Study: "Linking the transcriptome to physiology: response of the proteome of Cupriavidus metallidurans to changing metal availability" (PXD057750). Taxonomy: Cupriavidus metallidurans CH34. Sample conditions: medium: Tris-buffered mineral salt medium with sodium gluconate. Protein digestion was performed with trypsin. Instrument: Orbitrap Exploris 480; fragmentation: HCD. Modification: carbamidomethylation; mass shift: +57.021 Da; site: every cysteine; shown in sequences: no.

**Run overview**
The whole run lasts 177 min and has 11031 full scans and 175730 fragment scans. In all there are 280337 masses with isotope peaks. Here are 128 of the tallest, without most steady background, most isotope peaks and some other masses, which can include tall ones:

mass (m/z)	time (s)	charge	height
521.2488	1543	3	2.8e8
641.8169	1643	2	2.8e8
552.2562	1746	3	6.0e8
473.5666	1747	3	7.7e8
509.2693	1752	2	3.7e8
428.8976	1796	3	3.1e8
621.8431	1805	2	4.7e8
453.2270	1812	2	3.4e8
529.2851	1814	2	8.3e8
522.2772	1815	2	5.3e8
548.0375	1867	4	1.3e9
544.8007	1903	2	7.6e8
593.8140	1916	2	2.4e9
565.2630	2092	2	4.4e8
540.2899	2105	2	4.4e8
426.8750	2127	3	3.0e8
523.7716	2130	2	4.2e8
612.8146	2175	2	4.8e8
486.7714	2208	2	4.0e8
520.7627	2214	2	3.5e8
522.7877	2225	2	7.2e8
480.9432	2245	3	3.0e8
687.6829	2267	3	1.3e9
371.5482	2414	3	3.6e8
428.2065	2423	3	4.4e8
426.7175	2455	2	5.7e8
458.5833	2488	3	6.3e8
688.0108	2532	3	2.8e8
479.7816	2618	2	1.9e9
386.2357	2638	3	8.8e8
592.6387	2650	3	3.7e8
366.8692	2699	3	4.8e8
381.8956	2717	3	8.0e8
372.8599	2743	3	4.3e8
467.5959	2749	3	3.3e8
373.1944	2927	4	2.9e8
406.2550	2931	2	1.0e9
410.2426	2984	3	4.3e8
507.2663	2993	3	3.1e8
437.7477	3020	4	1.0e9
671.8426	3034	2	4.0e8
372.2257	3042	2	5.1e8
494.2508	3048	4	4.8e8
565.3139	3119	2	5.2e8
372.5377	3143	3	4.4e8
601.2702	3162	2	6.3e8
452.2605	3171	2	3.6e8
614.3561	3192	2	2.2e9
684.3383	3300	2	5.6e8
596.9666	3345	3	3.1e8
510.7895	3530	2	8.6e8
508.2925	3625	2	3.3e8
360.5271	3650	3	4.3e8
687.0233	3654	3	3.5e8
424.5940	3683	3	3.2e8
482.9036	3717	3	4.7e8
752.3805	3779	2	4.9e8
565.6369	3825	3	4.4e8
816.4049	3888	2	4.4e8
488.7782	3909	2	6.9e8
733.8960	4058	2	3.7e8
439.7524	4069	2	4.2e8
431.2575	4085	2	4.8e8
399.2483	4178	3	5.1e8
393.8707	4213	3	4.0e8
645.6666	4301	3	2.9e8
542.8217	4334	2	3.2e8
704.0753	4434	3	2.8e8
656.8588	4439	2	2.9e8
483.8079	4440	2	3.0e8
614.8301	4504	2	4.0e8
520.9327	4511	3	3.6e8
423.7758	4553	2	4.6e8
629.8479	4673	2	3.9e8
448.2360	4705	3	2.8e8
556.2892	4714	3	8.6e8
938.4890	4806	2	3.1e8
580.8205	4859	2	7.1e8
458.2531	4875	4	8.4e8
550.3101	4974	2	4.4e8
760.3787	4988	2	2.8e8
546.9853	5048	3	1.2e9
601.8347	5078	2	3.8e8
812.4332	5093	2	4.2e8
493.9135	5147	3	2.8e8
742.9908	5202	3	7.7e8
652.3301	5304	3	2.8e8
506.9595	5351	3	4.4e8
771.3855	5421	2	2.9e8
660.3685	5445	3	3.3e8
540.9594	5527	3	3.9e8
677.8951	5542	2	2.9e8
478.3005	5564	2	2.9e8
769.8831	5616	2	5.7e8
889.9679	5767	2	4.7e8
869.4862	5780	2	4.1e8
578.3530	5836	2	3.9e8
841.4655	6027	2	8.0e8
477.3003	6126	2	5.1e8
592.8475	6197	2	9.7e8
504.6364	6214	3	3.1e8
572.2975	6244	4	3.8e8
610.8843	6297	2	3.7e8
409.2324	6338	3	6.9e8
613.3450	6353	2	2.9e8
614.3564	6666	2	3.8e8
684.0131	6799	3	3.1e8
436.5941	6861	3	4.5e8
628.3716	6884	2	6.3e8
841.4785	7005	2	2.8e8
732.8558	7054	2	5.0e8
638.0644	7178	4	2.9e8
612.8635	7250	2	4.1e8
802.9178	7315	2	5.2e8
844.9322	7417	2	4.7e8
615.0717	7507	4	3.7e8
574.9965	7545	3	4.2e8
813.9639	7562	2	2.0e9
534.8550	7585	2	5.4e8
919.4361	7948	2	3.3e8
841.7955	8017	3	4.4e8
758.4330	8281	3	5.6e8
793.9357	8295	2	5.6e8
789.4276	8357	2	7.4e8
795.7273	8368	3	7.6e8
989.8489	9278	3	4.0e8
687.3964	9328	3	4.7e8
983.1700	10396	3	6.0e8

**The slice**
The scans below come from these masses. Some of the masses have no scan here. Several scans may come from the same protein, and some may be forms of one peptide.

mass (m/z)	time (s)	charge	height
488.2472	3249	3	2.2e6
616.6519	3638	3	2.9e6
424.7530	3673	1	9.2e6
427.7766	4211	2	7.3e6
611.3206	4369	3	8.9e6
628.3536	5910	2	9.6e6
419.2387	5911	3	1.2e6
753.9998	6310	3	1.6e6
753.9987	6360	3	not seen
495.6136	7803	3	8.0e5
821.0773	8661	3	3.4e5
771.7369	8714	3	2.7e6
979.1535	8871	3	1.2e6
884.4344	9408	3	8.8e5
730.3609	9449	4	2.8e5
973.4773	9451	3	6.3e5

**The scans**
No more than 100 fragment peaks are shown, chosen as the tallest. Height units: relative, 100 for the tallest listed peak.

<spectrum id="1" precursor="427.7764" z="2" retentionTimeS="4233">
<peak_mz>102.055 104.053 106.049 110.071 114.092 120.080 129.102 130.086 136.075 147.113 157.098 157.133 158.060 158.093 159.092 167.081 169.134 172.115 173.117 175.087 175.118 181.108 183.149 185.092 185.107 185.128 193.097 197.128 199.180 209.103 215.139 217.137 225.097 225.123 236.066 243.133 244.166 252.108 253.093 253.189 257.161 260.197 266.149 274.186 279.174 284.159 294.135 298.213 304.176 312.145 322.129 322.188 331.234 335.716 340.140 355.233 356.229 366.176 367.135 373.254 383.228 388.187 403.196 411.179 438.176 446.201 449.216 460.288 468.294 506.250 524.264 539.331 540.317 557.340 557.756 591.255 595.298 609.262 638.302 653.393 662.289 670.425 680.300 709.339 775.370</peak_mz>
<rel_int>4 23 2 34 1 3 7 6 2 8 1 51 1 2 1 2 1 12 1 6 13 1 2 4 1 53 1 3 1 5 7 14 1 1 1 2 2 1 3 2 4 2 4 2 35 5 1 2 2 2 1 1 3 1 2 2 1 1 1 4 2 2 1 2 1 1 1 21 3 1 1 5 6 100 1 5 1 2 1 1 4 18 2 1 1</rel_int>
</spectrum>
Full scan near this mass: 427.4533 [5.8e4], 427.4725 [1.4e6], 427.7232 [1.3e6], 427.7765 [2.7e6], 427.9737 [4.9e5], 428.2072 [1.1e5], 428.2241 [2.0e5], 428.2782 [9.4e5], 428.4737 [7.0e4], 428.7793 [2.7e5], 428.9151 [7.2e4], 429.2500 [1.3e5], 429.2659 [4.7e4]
Top hit: ALLPSVVR - confident
Protein: Chaperone protein HscA homolog (hscA, Q1LPL1)
Peak labels: 157.098 int. PS-28, 157.133 a2, 158.093 y1-17, 167.081 int. PS-18, 175.118 y1, 185.092 int. PS, 185.128 b2, 257.161 y2-17, 266.149 int. PSV-18, 274.186 y2, 279.174 y5(2+), 284.159 int. PSV, 298.213 b3, 335.716 y6(2+), 356.229 y3-17, 373.254 y3, 383.228 int. PSVV, 460.288 y4, 539.331 y5-18, 540.317 y5-17, 557.340 y5, 653.393 y6-17, 670.425 y6

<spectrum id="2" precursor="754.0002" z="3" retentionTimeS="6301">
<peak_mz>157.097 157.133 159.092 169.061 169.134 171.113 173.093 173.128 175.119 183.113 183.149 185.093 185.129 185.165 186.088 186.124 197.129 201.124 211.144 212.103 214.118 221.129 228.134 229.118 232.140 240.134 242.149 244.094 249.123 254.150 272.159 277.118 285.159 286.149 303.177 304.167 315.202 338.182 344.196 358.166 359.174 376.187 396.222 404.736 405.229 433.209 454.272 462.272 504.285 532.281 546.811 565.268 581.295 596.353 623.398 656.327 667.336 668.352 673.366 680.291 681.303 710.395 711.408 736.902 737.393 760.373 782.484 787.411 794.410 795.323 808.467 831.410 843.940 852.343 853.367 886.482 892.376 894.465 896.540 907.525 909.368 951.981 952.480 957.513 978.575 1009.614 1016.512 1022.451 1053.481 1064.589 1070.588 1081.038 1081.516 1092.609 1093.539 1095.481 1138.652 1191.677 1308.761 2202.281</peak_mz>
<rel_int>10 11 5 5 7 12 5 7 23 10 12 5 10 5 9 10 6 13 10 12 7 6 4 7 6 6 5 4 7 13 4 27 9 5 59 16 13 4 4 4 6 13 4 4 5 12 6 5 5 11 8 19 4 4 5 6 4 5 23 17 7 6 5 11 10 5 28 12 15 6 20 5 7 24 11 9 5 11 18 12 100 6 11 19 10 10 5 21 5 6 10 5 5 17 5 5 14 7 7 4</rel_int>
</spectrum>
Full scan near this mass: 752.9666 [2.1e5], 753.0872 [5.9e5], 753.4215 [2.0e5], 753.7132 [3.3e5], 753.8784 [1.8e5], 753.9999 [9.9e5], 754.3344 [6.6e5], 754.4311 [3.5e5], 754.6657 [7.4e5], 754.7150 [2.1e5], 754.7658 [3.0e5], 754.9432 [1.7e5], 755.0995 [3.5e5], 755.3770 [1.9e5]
Top hit: GVFEVMSTGGDSALGGDDFDQR - confident
Protein: Chaperone protein HscA homolog (hscA, Q1LPL1)
Peak labels: 157.097 b2, 175.119 y1, 228.134 int. LGG, 242.149 int. ALG, 286.149 y2-17, 303.177 y2, 304.167 b3, 376.187 int. VFE, 433.209 b4, 532.281 b5, 565.268 y4, 680.291 y5, 795.323 y6, 852.343 y7, 909.368 y8, 1022.451 y9
Likely co-fragmented peptide: VTAVELNPAVIVAGR, charge 2, m/z 754.94; its peaks: 201.124 b2, 232.140 y2, 272.159 b3, 782.484 y8, 1009.614 y10, 1138.652 y11, 1308.761 y13

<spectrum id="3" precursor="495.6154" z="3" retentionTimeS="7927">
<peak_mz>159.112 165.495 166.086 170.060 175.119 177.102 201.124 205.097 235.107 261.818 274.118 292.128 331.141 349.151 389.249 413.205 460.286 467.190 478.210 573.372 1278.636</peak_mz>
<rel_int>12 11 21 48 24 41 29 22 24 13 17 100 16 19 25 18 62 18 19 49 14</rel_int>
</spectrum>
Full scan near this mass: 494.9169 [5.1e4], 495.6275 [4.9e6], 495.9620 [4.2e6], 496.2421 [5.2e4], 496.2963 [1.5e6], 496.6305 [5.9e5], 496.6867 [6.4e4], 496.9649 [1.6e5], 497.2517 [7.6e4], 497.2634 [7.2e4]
Top hit: SPVEVSAEILATLR - fairly confident
Protein: Chaperone protein HscA homolog (hscA, Q1LPL1)
Peak labels: 175.119 y1, 389.249 y3, 413.205 b4, 460.286 y4, 573.372 y5

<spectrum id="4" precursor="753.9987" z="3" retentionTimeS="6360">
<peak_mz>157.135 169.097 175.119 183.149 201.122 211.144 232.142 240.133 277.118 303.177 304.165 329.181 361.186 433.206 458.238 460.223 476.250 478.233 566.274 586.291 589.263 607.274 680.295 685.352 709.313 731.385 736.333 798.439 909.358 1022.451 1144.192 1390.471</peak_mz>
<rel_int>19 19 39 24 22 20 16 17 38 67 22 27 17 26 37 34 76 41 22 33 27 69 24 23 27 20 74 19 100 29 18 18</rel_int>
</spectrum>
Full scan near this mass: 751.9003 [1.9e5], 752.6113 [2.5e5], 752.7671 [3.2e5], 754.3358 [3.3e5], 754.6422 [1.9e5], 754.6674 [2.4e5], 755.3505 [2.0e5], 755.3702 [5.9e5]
Same precursor as scan 2. Recurring here: that scan's b3, b4, y1, y2, y5, y8 and y9.
Top hit: GVFEVMSTGGDSALGGDDFDQR - fairly confident
Protein: Chaperone protein HscA homolog (hscA, Q1LPL1)
Peak labels: 175.119 y1, 303.177 y2, 304.165 b3, 329.181 int. SALG, 433.206 b4, 680.295 y5, 909.358 y8, 1022.451 y9

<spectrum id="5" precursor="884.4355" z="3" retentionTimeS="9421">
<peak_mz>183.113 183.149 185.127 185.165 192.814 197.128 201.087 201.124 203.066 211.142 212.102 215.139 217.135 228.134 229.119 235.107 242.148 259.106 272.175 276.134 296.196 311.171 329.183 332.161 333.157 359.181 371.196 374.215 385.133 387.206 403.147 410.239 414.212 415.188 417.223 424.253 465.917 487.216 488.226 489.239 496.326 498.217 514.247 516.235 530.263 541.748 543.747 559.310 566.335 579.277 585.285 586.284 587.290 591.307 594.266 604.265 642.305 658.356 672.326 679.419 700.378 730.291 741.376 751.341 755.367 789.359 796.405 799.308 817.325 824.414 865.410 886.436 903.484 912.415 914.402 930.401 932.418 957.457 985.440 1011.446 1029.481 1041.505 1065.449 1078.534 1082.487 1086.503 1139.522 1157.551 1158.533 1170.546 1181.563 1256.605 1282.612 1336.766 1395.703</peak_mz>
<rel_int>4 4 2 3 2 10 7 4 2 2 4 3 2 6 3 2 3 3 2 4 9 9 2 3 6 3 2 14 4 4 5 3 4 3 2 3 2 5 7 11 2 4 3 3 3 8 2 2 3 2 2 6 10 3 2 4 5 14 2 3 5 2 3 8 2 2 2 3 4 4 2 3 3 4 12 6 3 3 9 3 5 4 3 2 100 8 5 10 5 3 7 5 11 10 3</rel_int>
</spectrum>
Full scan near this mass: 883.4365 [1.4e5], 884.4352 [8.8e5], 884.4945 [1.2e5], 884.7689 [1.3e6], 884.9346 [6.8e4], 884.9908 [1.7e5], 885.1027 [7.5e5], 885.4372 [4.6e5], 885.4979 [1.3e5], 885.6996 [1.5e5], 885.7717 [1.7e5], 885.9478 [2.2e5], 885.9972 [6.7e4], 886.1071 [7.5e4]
Top hit: AEDSLGDELVGAVITVPAYFDDAQR - confident
Protein: Chaperone protein HscA homolog (hscA, Q1LPL1)
Peak labels: 183.113 int. SL-18, 197.128 int. VP, 201.087 b2, 201.124 int. SL, 203.066 int. DS, 215.139 int. IT, 228.134 int. VGA, 235.107 int. AY, 332.161 int. PAY, 374.215 y3, 385.133 b4-18, 403.147 b4, 489.239 y4, 498.217 b5-18, 516.235 b5, 541.748 y9(2+), 604.265 y5, 751.341 y6, 799.308 b8-18, 817.325 b8, 914.402 y7, 930.401 b9, 985.440 y8, 1011.446 b10-18, 1029.481 b10, 1065.449 y9-17, 1082.487 y9, 1086.503 b11, 1139.522 b12-18, 1157.551 b12, 1181.563 y10, 1256.605 b13, 1282.612 y11, 1395.703 y12

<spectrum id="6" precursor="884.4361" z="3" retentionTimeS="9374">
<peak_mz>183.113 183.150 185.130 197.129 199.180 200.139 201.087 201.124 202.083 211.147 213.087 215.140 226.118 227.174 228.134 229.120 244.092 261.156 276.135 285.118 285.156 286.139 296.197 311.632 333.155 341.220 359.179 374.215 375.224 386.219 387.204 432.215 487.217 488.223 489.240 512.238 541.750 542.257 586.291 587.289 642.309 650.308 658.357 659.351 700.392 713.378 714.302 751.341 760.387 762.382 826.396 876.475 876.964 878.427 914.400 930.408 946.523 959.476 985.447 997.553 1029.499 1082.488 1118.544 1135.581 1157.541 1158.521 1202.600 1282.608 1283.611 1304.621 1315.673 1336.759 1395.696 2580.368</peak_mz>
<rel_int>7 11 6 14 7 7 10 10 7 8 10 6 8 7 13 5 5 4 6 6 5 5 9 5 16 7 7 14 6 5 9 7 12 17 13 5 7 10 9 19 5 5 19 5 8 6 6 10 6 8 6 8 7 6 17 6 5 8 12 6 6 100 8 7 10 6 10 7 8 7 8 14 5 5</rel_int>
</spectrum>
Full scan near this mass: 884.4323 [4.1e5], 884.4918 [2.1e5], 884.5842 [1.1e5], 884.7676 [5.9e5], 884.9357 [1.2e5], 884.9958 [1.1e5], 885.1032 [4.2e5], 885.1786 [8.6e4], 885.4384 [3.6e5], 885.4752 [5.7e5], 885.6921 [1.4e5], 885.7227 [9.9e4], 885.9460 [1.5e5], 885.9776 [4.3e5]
Same precursor as scan 5. Recurring here: scan 5's y4, y6, y7, y8, y9, y9(2+), y11 and y12.
Top hit: AEDSLGDELVGAVITVPAYFDDAQR - fairly confident
Protein: Chaperone protein HscA homolog (hscA, Q1LPL1)
Peak labels: 201.087 b2, 228.134 int. VGA, 286.139 int. LGD, 341.220 int. LVGA, 374.215 y3, 489.240 y4, 541.750 y9(2+), 751.341 y6, 878.427 precursor-18(3+), 914.400 y7, 930.408 b9, 985.447 y8, 1082.488 y9, 1157.541 b12, 1282.608 y11, 1283.611 y11+i, 1395.696 y12

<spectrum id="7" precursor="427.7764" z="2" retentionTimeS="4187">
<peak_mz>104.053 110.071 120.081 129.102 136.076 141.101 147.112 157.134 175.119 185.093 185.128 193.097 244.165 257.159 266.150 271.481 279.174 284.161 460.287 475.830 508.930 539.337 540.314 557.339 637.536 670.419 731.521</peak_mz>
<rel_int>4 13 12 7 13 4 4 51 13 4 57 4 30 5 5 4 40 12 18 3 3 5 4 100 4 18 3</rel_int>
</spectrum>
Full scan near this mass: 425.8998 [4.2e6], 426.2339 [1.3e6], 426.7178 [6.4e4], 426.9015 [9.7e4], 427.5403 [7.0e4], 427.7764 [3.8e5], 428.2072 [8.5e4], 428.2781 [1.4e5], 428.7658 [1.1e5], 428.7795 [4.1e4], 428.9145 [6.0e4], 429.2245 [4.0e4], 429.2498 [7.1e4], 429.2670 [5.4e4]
Same precursor as scan 1. The peaks in common include scan 1's b2, y1, y4, y5, y5(2+) and y6.
Top hit: ALLPSVVR - confident
Protein: Chaperone protein HscA homolog (hscA, Q1LPL1)
Peak labels: 157.134 a2, 175.119 y1, 185.093 int. PS, 185.128 b2, 257.159 y2-17, 266.150 int. PSV-18, 279.174 y5(2+), 284.161 int. PSV, 460.287 y4, 540.314 y5-17, 557.339 y5, 670.419 y6

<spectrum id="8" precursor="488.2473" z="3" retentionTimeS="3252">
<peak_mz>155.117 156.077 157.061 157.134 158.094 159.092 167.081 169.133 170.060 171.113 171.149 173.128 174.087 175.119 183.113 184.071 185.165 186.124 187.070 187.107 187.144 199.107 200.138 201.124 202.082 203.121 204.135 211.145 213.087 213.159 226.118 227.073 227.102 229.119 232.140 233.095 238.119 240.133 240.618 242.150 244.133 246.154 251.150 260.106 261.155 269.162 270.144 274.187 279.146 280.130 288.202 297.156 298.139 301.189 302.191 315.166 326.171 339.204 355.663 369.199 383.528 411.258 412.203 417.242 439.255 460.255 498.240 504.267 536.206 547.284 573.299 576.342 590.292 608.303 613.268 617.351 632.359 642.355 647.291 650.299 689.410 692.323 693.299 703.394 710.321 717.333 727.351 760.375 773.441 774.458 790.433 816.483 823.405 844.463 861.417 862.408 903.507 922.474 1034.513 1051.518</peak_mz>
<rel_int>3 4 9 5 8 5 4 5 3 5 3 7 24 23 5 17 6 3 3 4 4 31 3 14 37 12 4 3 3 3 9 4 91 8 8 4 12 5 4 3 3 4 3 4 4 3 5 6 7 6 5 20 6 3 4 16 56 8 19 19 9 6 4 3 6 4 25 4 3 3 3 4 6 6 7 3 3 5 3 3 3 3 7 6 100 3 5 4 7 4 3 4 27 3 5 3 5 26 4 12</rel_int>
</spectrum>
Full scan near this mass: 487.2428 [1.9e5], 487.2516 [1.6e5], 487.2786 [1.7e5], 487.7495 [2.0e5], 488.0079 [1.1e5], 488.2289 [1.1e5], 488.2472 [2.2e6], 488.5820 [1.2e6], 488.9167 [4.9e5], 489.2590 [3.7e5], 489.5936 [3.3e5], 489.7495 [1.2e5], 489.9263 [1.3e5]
Top hit: NSIPEVLPDEHGR - confident
Protein: Chaperone protein HscA homolog (hscA, Q1LPL1)
Peak labels: 158.094 y1-17, 173.128 int. SI-28, 174.087 a2, 175.119 y1, 183.113 int. SI-18, 184.071 b2-18, 185.165 int. VL-28, 199.107 int. PE-28, 201.124 int. SI, 202.082 b2, 211.145 int. IP, 213.087 int. PD, 213.159 int. VL, 227.102 int. PE, 229.119 int. EV, 232.140 y2, 240.618 y4-18(2+), 297.156 b3-18, 298.139 b3-17, 315.166 b3, 326.171 int. PEV, 355.663 y6(2+), 369.199 y3, 383.528 y10(3+), 412.203 y7(2+), 439.255 int. IPEV, 498.240 y4, 536.206 int. PDEHG, 613.268 y5, 693.299 y6-17, 710.321 y6, 823.405 y7, 922.474 y8, 1051.518 y9

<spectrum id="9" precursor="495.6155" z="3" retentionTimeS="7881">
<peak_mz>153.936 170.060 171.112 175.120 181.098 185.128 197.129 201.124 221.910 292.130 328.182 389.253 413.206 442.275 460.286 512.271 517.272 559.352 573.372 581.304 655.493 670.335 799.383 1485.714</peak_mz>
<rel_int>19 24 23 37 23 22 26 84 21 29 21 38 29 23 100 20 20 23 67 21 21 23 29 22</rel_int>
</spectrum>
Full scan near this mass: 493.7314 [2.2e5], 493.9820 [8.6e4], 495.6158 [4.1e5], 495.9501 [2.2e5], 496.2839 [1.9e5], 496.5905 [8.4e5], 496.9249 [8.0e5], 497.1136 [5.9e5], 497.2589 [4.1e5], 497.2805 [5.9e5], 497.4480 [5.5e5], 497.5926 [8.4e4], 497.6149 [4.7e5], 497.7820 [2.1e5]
Same precursor as scan 3. Recurring here: scan 3's b4, y1, y3, y4 and y5.
Top hit: SPVEVSAEILATLR - confident
Protein: Chaperone protein HscA homolog (hscA, Q1LPL1)
Peak labels: 175.120 y1, 185.128 int. LA, 197.129 int. PV, 389.253 y3, 413.206 b4, 442.275 y4-18, 460.286 y4, 512.271 b5, 573.372 y5, 581.304 b6-18, 670.335 b7, 799.383 b8

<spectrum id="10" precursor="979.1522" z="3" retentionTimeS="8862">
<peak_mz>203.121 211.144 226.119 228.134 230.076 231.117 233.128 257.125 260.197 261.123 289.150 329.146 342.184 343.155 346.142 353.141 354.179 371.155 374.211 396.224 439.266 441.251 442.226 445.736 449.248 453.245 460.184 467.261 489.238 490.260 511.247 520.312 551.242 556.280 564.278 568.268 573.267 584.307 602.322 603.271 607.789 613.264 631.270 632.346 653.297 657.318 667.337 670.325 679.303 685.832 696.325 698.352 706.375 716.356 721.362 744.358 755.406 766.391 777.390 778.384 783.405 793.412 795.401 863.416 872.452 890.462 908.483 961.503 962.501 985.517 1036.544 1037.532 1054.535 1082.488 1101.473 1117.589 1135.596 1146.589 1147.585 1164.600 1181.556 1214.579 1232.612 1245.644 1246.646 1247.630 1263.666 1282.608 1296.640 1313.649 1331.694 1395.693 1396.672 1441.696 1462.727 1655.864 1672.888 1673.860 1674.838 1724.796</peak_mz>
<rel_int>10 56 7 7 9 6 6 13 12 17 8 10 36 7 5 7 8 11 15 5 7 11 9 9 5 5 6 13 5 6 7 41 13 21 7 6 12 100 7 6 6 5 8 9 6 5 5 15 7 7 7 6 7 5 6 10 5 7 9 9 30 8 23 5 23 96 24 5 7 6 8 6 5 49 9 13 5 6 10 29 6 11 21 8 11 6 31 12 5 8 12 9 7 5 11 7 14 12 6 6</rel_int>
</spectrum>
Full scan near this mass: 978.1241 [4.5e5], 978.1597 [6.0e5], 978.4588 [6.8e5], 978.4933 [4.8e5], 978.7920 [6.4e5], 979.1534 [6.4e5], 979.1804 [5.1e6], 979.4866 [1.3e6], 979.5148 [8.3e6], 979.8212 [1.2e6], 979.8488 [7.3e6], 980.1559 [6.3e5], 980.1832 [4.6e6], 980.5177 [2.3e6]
Relative to scan 6, this peptide measures about 284.15 Da heavier. Recurring here: that scan's y3, y4, y9, y11 and y12. Moved by the same mass: scan 6's b9 to 1214.579 (b11 here), b12 to 1441.696 (b14 here).
Top hit: QRAEDSLGDELVGAVITVPAYFDDAQR - fairly confident
Protein: Chaperone protein HscA homolog (hscA, Q1LPL1)
Peak labels: 374.211 y3, 489.238 y4, 551.242 b10(2+), 607.789 b11(2+), 657.318 b12(2+), 685.832 b13(2+), 698.352 y12(2+), 721.362 b14(2+), 783.405 y14(2+), 1082.488 y9, 1101.473 b10, 1181.556 y10, 1214.579 b11, 1282.608 y11, 1313.649 b12, 1395.693 y12, 1441.696 b14

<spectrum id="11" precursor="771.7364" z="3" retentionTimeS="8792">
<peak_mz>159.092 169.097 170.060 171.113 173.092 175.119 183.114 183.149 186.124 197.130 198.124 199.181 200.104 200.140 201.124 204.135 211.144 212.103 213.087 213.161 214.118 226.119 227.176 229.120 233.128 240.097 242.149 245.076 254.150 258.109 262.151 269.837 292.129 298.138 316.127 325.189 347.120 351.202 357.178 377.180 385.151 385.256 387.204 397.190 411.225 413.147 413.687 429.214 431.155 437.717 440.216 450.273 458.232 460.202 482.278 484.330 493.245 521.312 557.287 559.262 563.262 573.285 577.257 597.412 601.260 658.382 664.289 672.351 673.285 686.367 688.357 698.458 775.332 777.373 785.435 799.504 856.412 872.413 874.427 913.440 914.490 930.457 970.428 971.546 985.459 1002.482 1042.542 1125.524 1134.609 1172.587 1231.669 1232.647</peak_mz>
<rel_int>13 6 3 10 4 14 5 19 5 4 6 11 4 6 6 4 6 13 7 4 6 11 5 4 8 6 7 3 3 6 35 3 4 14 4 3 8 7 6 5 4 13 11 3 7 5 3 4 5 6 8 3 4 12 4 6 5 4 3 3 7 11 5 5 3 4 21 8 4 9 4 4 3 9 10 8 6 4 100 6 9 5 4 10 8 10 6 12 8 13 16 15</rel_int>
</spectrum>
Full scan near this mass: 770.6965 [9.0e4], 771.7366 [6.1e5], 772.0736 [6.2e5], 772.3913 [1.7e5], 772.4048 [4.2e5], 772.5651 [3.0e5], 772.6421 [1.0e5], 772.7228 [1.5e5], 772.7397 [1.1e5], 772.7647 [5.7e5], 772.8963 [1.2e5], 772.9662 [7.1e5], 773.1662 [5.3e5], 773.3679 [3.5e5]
Top hit: LLCWIVEQVGLQPLSAEDSR - confident
Protein: Chaperone protein HscA homolog (hscA, Q1LPL1)
Peak labels: 159.092 W immonium, 171.113 int. GL, 175.119 y1, 183.114 int. LS-18, 183.149 int. PL-28, 198.124 int. QP-28, 199.181 a2, 201.124 int. LS, 211.144 int. PL, 213.161 int. IV, 226.119 int. QP, 227.176 b2, 229.120 int. VE, 240.097 int. EQ-18, 242.149 int. LQ, 258.109 int. EQ, 262.151 y2, 357.178 int. VEQ, 377.180 y3, 387.204 b3, 437.717 y8(2+), 460.202 int. LCW, 573.285 b4, 577.257 y5, 664.289 y6, 686.367 b5, 777.373 y7, 785.435 b6, 856.412 y8-18, 874.427 y8, 914.490 b7, 985.459 y9-17, 1002.482 y9, 1042.542 b8, 1172.587 y11
Likely co-fragmented peptide: EDWELPAELPYGDTTLVPLR, charge 3, m/z 772.06; its peaks: 245.076 b2, 385.256 y3, 431.155 b3, 597.412 y5, 673.285 b5, 698.458 y6, 799.504 y7, 971.546 y9, 1134.609 y10, 1231.669 y11

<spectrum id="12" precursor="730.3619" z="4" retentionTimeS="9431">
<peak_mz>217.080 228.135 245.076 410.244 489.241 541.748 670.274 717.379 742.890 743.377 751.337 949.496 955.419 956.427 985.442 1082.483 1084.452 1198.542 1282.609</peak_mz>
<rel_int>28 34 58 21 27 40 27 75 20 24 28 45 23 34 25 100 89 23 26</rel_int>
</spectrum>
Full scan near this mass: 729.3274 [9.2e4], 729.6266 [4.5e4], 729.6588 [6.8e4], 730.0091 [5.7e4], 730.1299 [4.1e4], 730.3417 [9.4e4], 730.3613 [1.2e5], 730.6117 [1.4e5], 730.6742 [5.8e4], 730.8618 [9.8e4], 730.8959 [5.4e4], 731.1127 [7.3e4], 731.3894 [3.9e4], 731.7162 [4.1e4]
Relative to scan 10, this peptide measures about 17.02 Da lighter. The peaks in common include that scan's y4, y9 and y11. Moved by the same mass: that scan's b10 to 1084.452.
Top hit: (pyro)-QRAEDSLGDELVGAVITVPAYFDDAQR - fairly confident
Protein: Chaperone protein HscA homolog (hscA, Q1LPL1)
Peak labels: 217.080 int. ED-28, 228.135 int. VGA, 245.076 int. ED, 489.241 y4, 541.748 y9(2+), 670.274 b6, 751.337 y6, 955.419 b9, 985.442 y8, 1082.483 y9, 1084.452 b10, 1282.609 y11

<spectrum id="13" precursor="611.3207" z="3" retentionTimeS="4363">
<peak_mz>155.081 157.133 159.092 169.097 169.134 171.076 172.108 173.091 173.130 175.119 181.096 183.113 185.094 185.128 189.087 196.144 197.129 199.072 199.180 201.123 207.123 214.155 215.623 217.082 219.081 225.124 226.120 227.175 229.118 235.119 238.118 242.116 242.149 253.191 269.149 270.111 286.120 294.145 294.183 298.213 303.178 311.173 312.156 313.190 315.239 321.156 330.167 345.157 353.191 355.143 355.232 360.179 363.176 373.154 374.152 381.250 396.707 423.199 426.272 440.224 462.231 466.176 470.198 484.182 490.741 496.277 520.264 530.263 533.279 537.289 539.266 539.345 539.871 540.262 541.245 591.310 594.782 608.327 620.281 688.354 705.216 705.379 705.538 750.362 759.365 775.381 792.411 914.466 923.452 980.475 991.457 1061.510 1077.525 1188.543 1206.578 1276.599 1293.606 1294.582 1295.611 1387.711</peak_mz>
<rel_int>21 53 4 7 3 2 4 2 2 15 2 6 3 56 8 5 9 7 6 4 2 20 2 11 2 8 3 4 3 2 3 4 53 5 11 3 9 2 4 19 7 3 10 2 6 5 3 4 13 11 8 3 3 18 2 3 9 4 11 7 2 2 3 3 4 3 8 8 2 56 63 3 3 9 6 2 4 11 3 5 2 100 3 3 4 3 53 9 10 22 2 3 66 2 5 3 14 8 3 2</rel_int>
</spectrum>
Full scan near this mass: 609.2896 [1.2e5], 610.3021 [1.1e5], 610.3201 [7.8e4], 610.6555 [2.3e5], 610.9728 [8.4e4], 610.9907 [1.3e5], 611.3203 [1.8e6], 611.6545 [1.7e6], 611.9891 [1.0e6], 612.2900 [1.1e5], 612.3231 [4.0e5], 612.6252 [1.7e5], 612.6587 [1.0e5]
Top hit: ALLQISEPGMSPAPHQR - confident
Protein: Chaperone protein HscA homolog (hscA, Q1LPL1)
Peak labels: 155.081 int. PG, 157.133 a2, 169.097 int. PA, 173.130 int. IS-28, 175.119 y1, 183.113 int. IS-18, 185.094 int. SP, 185.128 b2, 189.087 int. SE-28, 199.072 int. SE-18, 199.180 int. LL-28, 201.123 int. IS, 207.123 int. PH-28, 214.155 int. LQ-28, 217.082 int. SE, 219.081 int. MS, 227.175 int. LL, 235.119 int. PH, 242.149 int. LQ, 269.149 y4(2+), 286.120 int. PGM, 298.213 b3, 303.178 y2, 312.156 int. ISE-18, 330.167 int. ISE, 353.191 y6(2+), 355.232 int. LLQ, 363.176 int. PHQ, 373.154 int. PGMS, 396.707 y7(2+), 426.272 b4, 462.231 y8(2+), 490.741 y9(2+), 520.264 y4-17, 530.263 y10-18(2+), 537.289 y4, 539.266 y10(2+), 541.245 int. PGMSPA, 594.782 y11-18(2+), 608.327 y5, 688.354 y6-17, 705.379 y6, 759.365 y14-17(2+), 775.381 y7-17, 792.411 y7, 923.452 y8, 980.475 y9, 1077.525 y10, 1206.578 y11, 1293.606 y12

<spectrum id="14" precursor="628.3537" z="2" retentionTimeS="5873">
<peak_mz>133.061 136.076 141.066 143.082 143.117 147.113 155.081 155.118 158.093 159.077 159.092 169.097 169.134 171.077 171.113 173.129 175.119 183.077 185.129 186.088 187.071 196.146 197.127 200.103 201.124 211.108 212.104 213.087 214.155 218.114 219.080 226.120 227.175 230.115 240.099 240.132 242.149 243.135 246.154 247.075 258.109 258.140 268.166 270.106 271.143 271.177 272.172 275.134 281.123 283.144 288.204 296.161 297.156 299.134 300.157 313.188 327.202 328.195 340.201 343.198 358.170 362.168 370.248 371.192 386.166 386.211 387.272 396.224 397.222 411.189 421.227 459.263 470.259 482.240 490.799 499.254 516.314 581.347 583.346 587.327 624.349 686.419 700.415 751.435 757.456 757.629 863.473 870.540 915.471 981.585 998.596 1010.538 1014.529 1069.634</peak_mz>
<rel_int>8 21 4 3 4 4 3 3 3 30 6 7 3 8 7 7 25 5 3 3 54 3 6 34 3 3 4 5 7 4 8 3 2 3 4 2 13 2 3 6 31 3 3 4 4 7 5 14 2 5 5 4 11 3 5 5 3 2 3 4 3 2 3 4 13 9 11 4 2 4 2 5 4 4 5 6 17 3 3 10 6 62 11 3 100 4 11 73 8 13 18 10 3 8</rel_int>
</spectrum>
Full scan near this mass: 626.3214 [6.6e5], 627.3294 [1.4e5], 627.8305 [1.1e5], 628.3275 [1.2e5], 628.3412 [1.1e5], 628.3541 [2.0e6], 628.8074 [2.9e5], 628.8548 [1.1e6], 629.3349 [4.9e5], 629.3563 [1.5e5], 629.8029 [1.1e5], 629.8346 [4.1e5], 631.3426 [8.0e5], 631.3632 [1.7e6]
Top hit: DAAQLAGLEVLR - confident
Protein: Chaperone protein HscA homolog (hscA, Q1LPL1)
Peak labels: 143.082 int. AA, 143.117 int. GL-28, 158.093 y1-17, 159.077 a2, 171.113 int. GL, 175.119 y1, 185.129 int. LA, 187.071 b2, 200.103 int. AQ, 214.155 int. QL-28, 230.115 a3, 240.099 b3-18, 242.149 int. QL, 243.135 int. LE, 258.109 b3, 271.177 y2-17, 288.204 y2, 300.157 int. GLE, 313.188 int. AQL, 358.170 a4, 370.248 y3-17, 371.192 int. AGLE, 386.166 b4, 387.272 y3, 490.799 y9-18(2+), 499.254 b5, 516.314 y4, 686.419 y6, 757.456 y7, 870.540 y8, 998.596 y9, 1069.634 y10

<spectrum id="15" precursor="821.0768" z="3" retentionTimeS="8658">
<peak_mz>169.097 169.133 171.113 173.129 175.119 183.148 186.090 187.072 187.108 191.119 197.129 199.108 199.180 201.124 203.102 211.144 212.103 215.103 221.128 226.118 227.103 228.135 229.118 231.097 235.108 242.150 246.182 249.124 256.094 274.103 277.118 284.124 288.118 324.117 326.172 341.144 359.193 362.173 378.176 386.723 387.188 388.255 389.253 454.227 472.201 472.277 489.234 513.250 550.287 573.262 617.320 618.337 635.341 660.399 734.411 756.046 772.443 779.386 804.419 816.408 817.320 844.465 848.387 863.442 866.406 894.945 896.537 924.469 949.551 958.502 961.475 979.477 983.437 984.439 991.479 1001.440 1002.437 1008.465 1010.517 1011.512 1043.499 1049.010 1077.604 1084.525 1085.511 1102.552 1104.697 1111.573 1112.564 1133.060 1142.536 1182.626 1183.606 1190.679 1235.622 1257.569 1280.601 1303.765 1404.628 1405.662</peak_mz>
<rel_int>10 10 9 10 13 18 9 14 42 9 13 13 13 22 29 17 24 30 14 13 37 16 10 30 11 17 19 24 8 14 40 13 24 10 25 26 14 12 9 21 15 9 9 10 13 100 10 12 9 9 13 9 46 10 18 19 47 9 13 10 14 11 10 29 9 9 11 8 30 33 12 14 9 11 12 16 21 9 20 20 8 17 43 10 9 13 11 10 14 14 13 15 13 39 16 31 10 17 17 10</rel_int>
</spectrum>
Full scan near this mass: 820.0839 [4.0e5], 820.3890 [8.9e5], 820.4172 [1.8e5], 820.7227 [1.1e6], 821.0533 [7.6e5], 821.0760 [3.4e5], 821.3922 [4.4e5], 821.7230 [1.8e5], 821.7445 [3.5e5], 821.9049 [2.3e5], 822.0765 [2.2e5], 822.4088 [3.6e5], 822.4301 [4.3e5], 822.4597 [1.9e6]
Top hit: DVANIEHSLYDFVDAPGMVQLK - fairly confident
Protein: Chaperone protein HscA homolog (hscA, Q1LPL1)
Peak labels: 187.108 a2, 215.103 b2, 386.723 y7(2+), 388.255 y3, 772.443 y7, 848.387 b8-18, 866.406 b8, 958.502 y9, 961.475 b9-18, 979.477 b9, 1142.536 b10, 1257.569 b11, 1404.628 b12
Likely co-fragmented peptide: TEGVADDELAFEATFEVYPEVK, charge 3, m/z 820.39; its peaks: 231.097 b2, 246.182 y2, 288.118 b3, 387.188 b4, 472.277 y4, 635.341 y5, 734.411 y6, 817.320 b8, 1001.440 b10, 1010.517 y8, 1111.573 y9

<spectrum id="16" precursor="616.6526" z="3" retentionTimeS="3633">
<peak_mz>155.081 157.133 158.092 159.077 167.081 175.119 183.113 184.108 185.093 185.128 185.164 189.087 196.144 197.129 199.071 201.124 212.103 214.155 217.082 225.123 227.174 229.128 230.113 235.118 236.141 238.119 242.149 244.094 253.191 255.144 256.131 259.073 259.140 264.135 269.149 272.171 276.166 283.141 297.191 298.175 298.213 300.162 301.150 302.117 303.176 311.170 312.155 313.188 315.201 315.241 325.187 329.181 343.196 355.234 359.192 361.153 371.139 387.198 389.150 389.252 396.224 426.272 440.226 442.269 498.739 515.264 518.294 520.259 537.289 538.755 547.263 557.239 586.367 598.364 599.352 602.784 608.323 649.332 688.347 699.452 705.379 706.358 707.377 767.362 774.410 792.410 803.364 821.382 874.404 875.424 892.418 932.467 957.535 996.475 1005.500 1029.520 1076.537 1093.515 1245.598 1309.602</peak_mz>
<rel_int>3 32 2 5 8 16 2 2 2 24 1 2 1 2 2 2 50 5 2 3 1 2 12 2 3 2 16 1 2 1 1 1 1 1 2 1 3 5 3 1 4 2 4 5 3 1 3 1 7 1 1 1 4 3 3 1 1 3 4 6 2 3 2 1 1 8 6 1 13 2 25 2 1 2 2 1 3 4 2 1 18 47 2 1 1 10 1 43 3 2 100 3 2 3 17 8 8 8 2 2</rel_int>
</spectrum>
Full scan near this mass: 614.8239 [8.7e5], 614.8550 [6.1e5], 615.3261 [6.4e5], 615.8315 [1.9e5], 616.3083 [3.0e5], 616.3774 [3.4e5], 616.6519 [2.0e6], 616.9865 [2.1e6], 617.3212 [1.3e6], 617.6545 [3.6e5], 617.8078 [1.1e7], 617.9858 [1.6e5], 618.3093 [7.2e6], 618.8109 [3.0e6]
Against scan 13, this peptide measures about 16.00 Da heavier. Shared peaks include scan 13's b4, y1, y2, y4, y4(2+), y5, y6 and y7. Moved by the same mass, divided by the ion's charge: scan 13's y9 to 996.475, y9(2+) to 498.739, y10 to 1093.515, y10(2+) to 547.263, y12 to 1309.602.
Top hit: ALLQISEPGM(ox)SPAPHQR - confident
Protein: Chaperone protein HscA homolog (hscA, Q1LPL1)
Peak labels: 157.133 a2, 158.092 y1-17, 175.119 y1, 185.128 b2, 238.119 int. SPA-18, 256.131 int. SPA, 269.149 y4(2+), 298.213 b3, 302.117 int. PGM(ox), 303.176 y2, 311.170 int. QIS-18, 329.181 int. QIS, 355.234 int. LLQ, 389.150 int. PGM(ox)S, 426.272 b4, 442.269 int. LQIS, 498.739 y9(2+), 515.264 y10-64(2+), 520.259 y4-17, 537.289 y4, 538.755 y10-17(2+), 547.263 y10(2+), 557.239 int. PGM(ox)SPA, 602.784 y11-18(2+), 608.323 y5, 688.347 y6-17, 705.379 y6, 767.362 y14-17(2+), 774.410 y7-18, 792.410 y7, 932.467 y9-64, 996.475 y9, 1029.520 y10-64, 1093.515 y10, 1245.598 y12-64, 1309.602 y12

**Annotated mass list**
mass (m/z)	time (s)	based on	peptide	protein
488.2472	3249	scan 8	NSIPEVLPDEHGR	hscA
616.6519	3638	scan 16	ALLQISEPGM(ox)SPAPHQR	hscA
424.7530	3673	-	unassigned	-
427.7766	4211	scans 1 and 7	ALLPSVVR	hscA
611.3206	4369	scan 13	ALLQISEPGMSPAPHQR	hscA
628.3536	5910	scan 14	DAAQLAGLEVLR	hscA
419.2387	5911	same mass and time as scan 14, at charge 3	DAAQLAGLEVLR	hscA
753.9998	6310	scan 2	GVFEVMSTGGDSALGGDDFDQR	hscA
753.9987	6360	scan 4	GVFEVMSTGGDSALGGDDFDQR	hscA
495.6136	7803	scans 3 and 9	SPVEVSAEILATLR	hscA
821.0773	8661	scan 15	DVANIEHSLYDFVDAPGMVQLK	hscA
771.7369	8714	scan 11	LLCWIVEQVGLQPLSAEDSR	hscA
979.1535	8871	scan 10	QRAEDSLGDELVGAVITVPAYFDDAQR	hscA
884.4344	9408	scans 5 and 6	AEDSLGDELVGAVITVPAYFDDAQR	hscA
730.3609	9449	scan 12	(pyro)-QRAEDSLGDELVGAVITVPAYFDDAQR	hscA
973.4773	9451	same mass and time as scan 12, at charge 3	(pyro)-QRAEDSLGDELVGAVITVPAYFDDAQR	hscA

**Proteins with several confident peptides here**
- Scans 1, 2, 3, 4, 5, 6, 7, 8, 9, 10, 11, 12, 13, 14, 15 and 16: 10 peptides of Chaperone protein HscA homolog (hscA, Q1LPL1). These scans cover residues 2-18, 38-58, 96-117, 124-164, 169-180 and 222-263 of its 621 residues.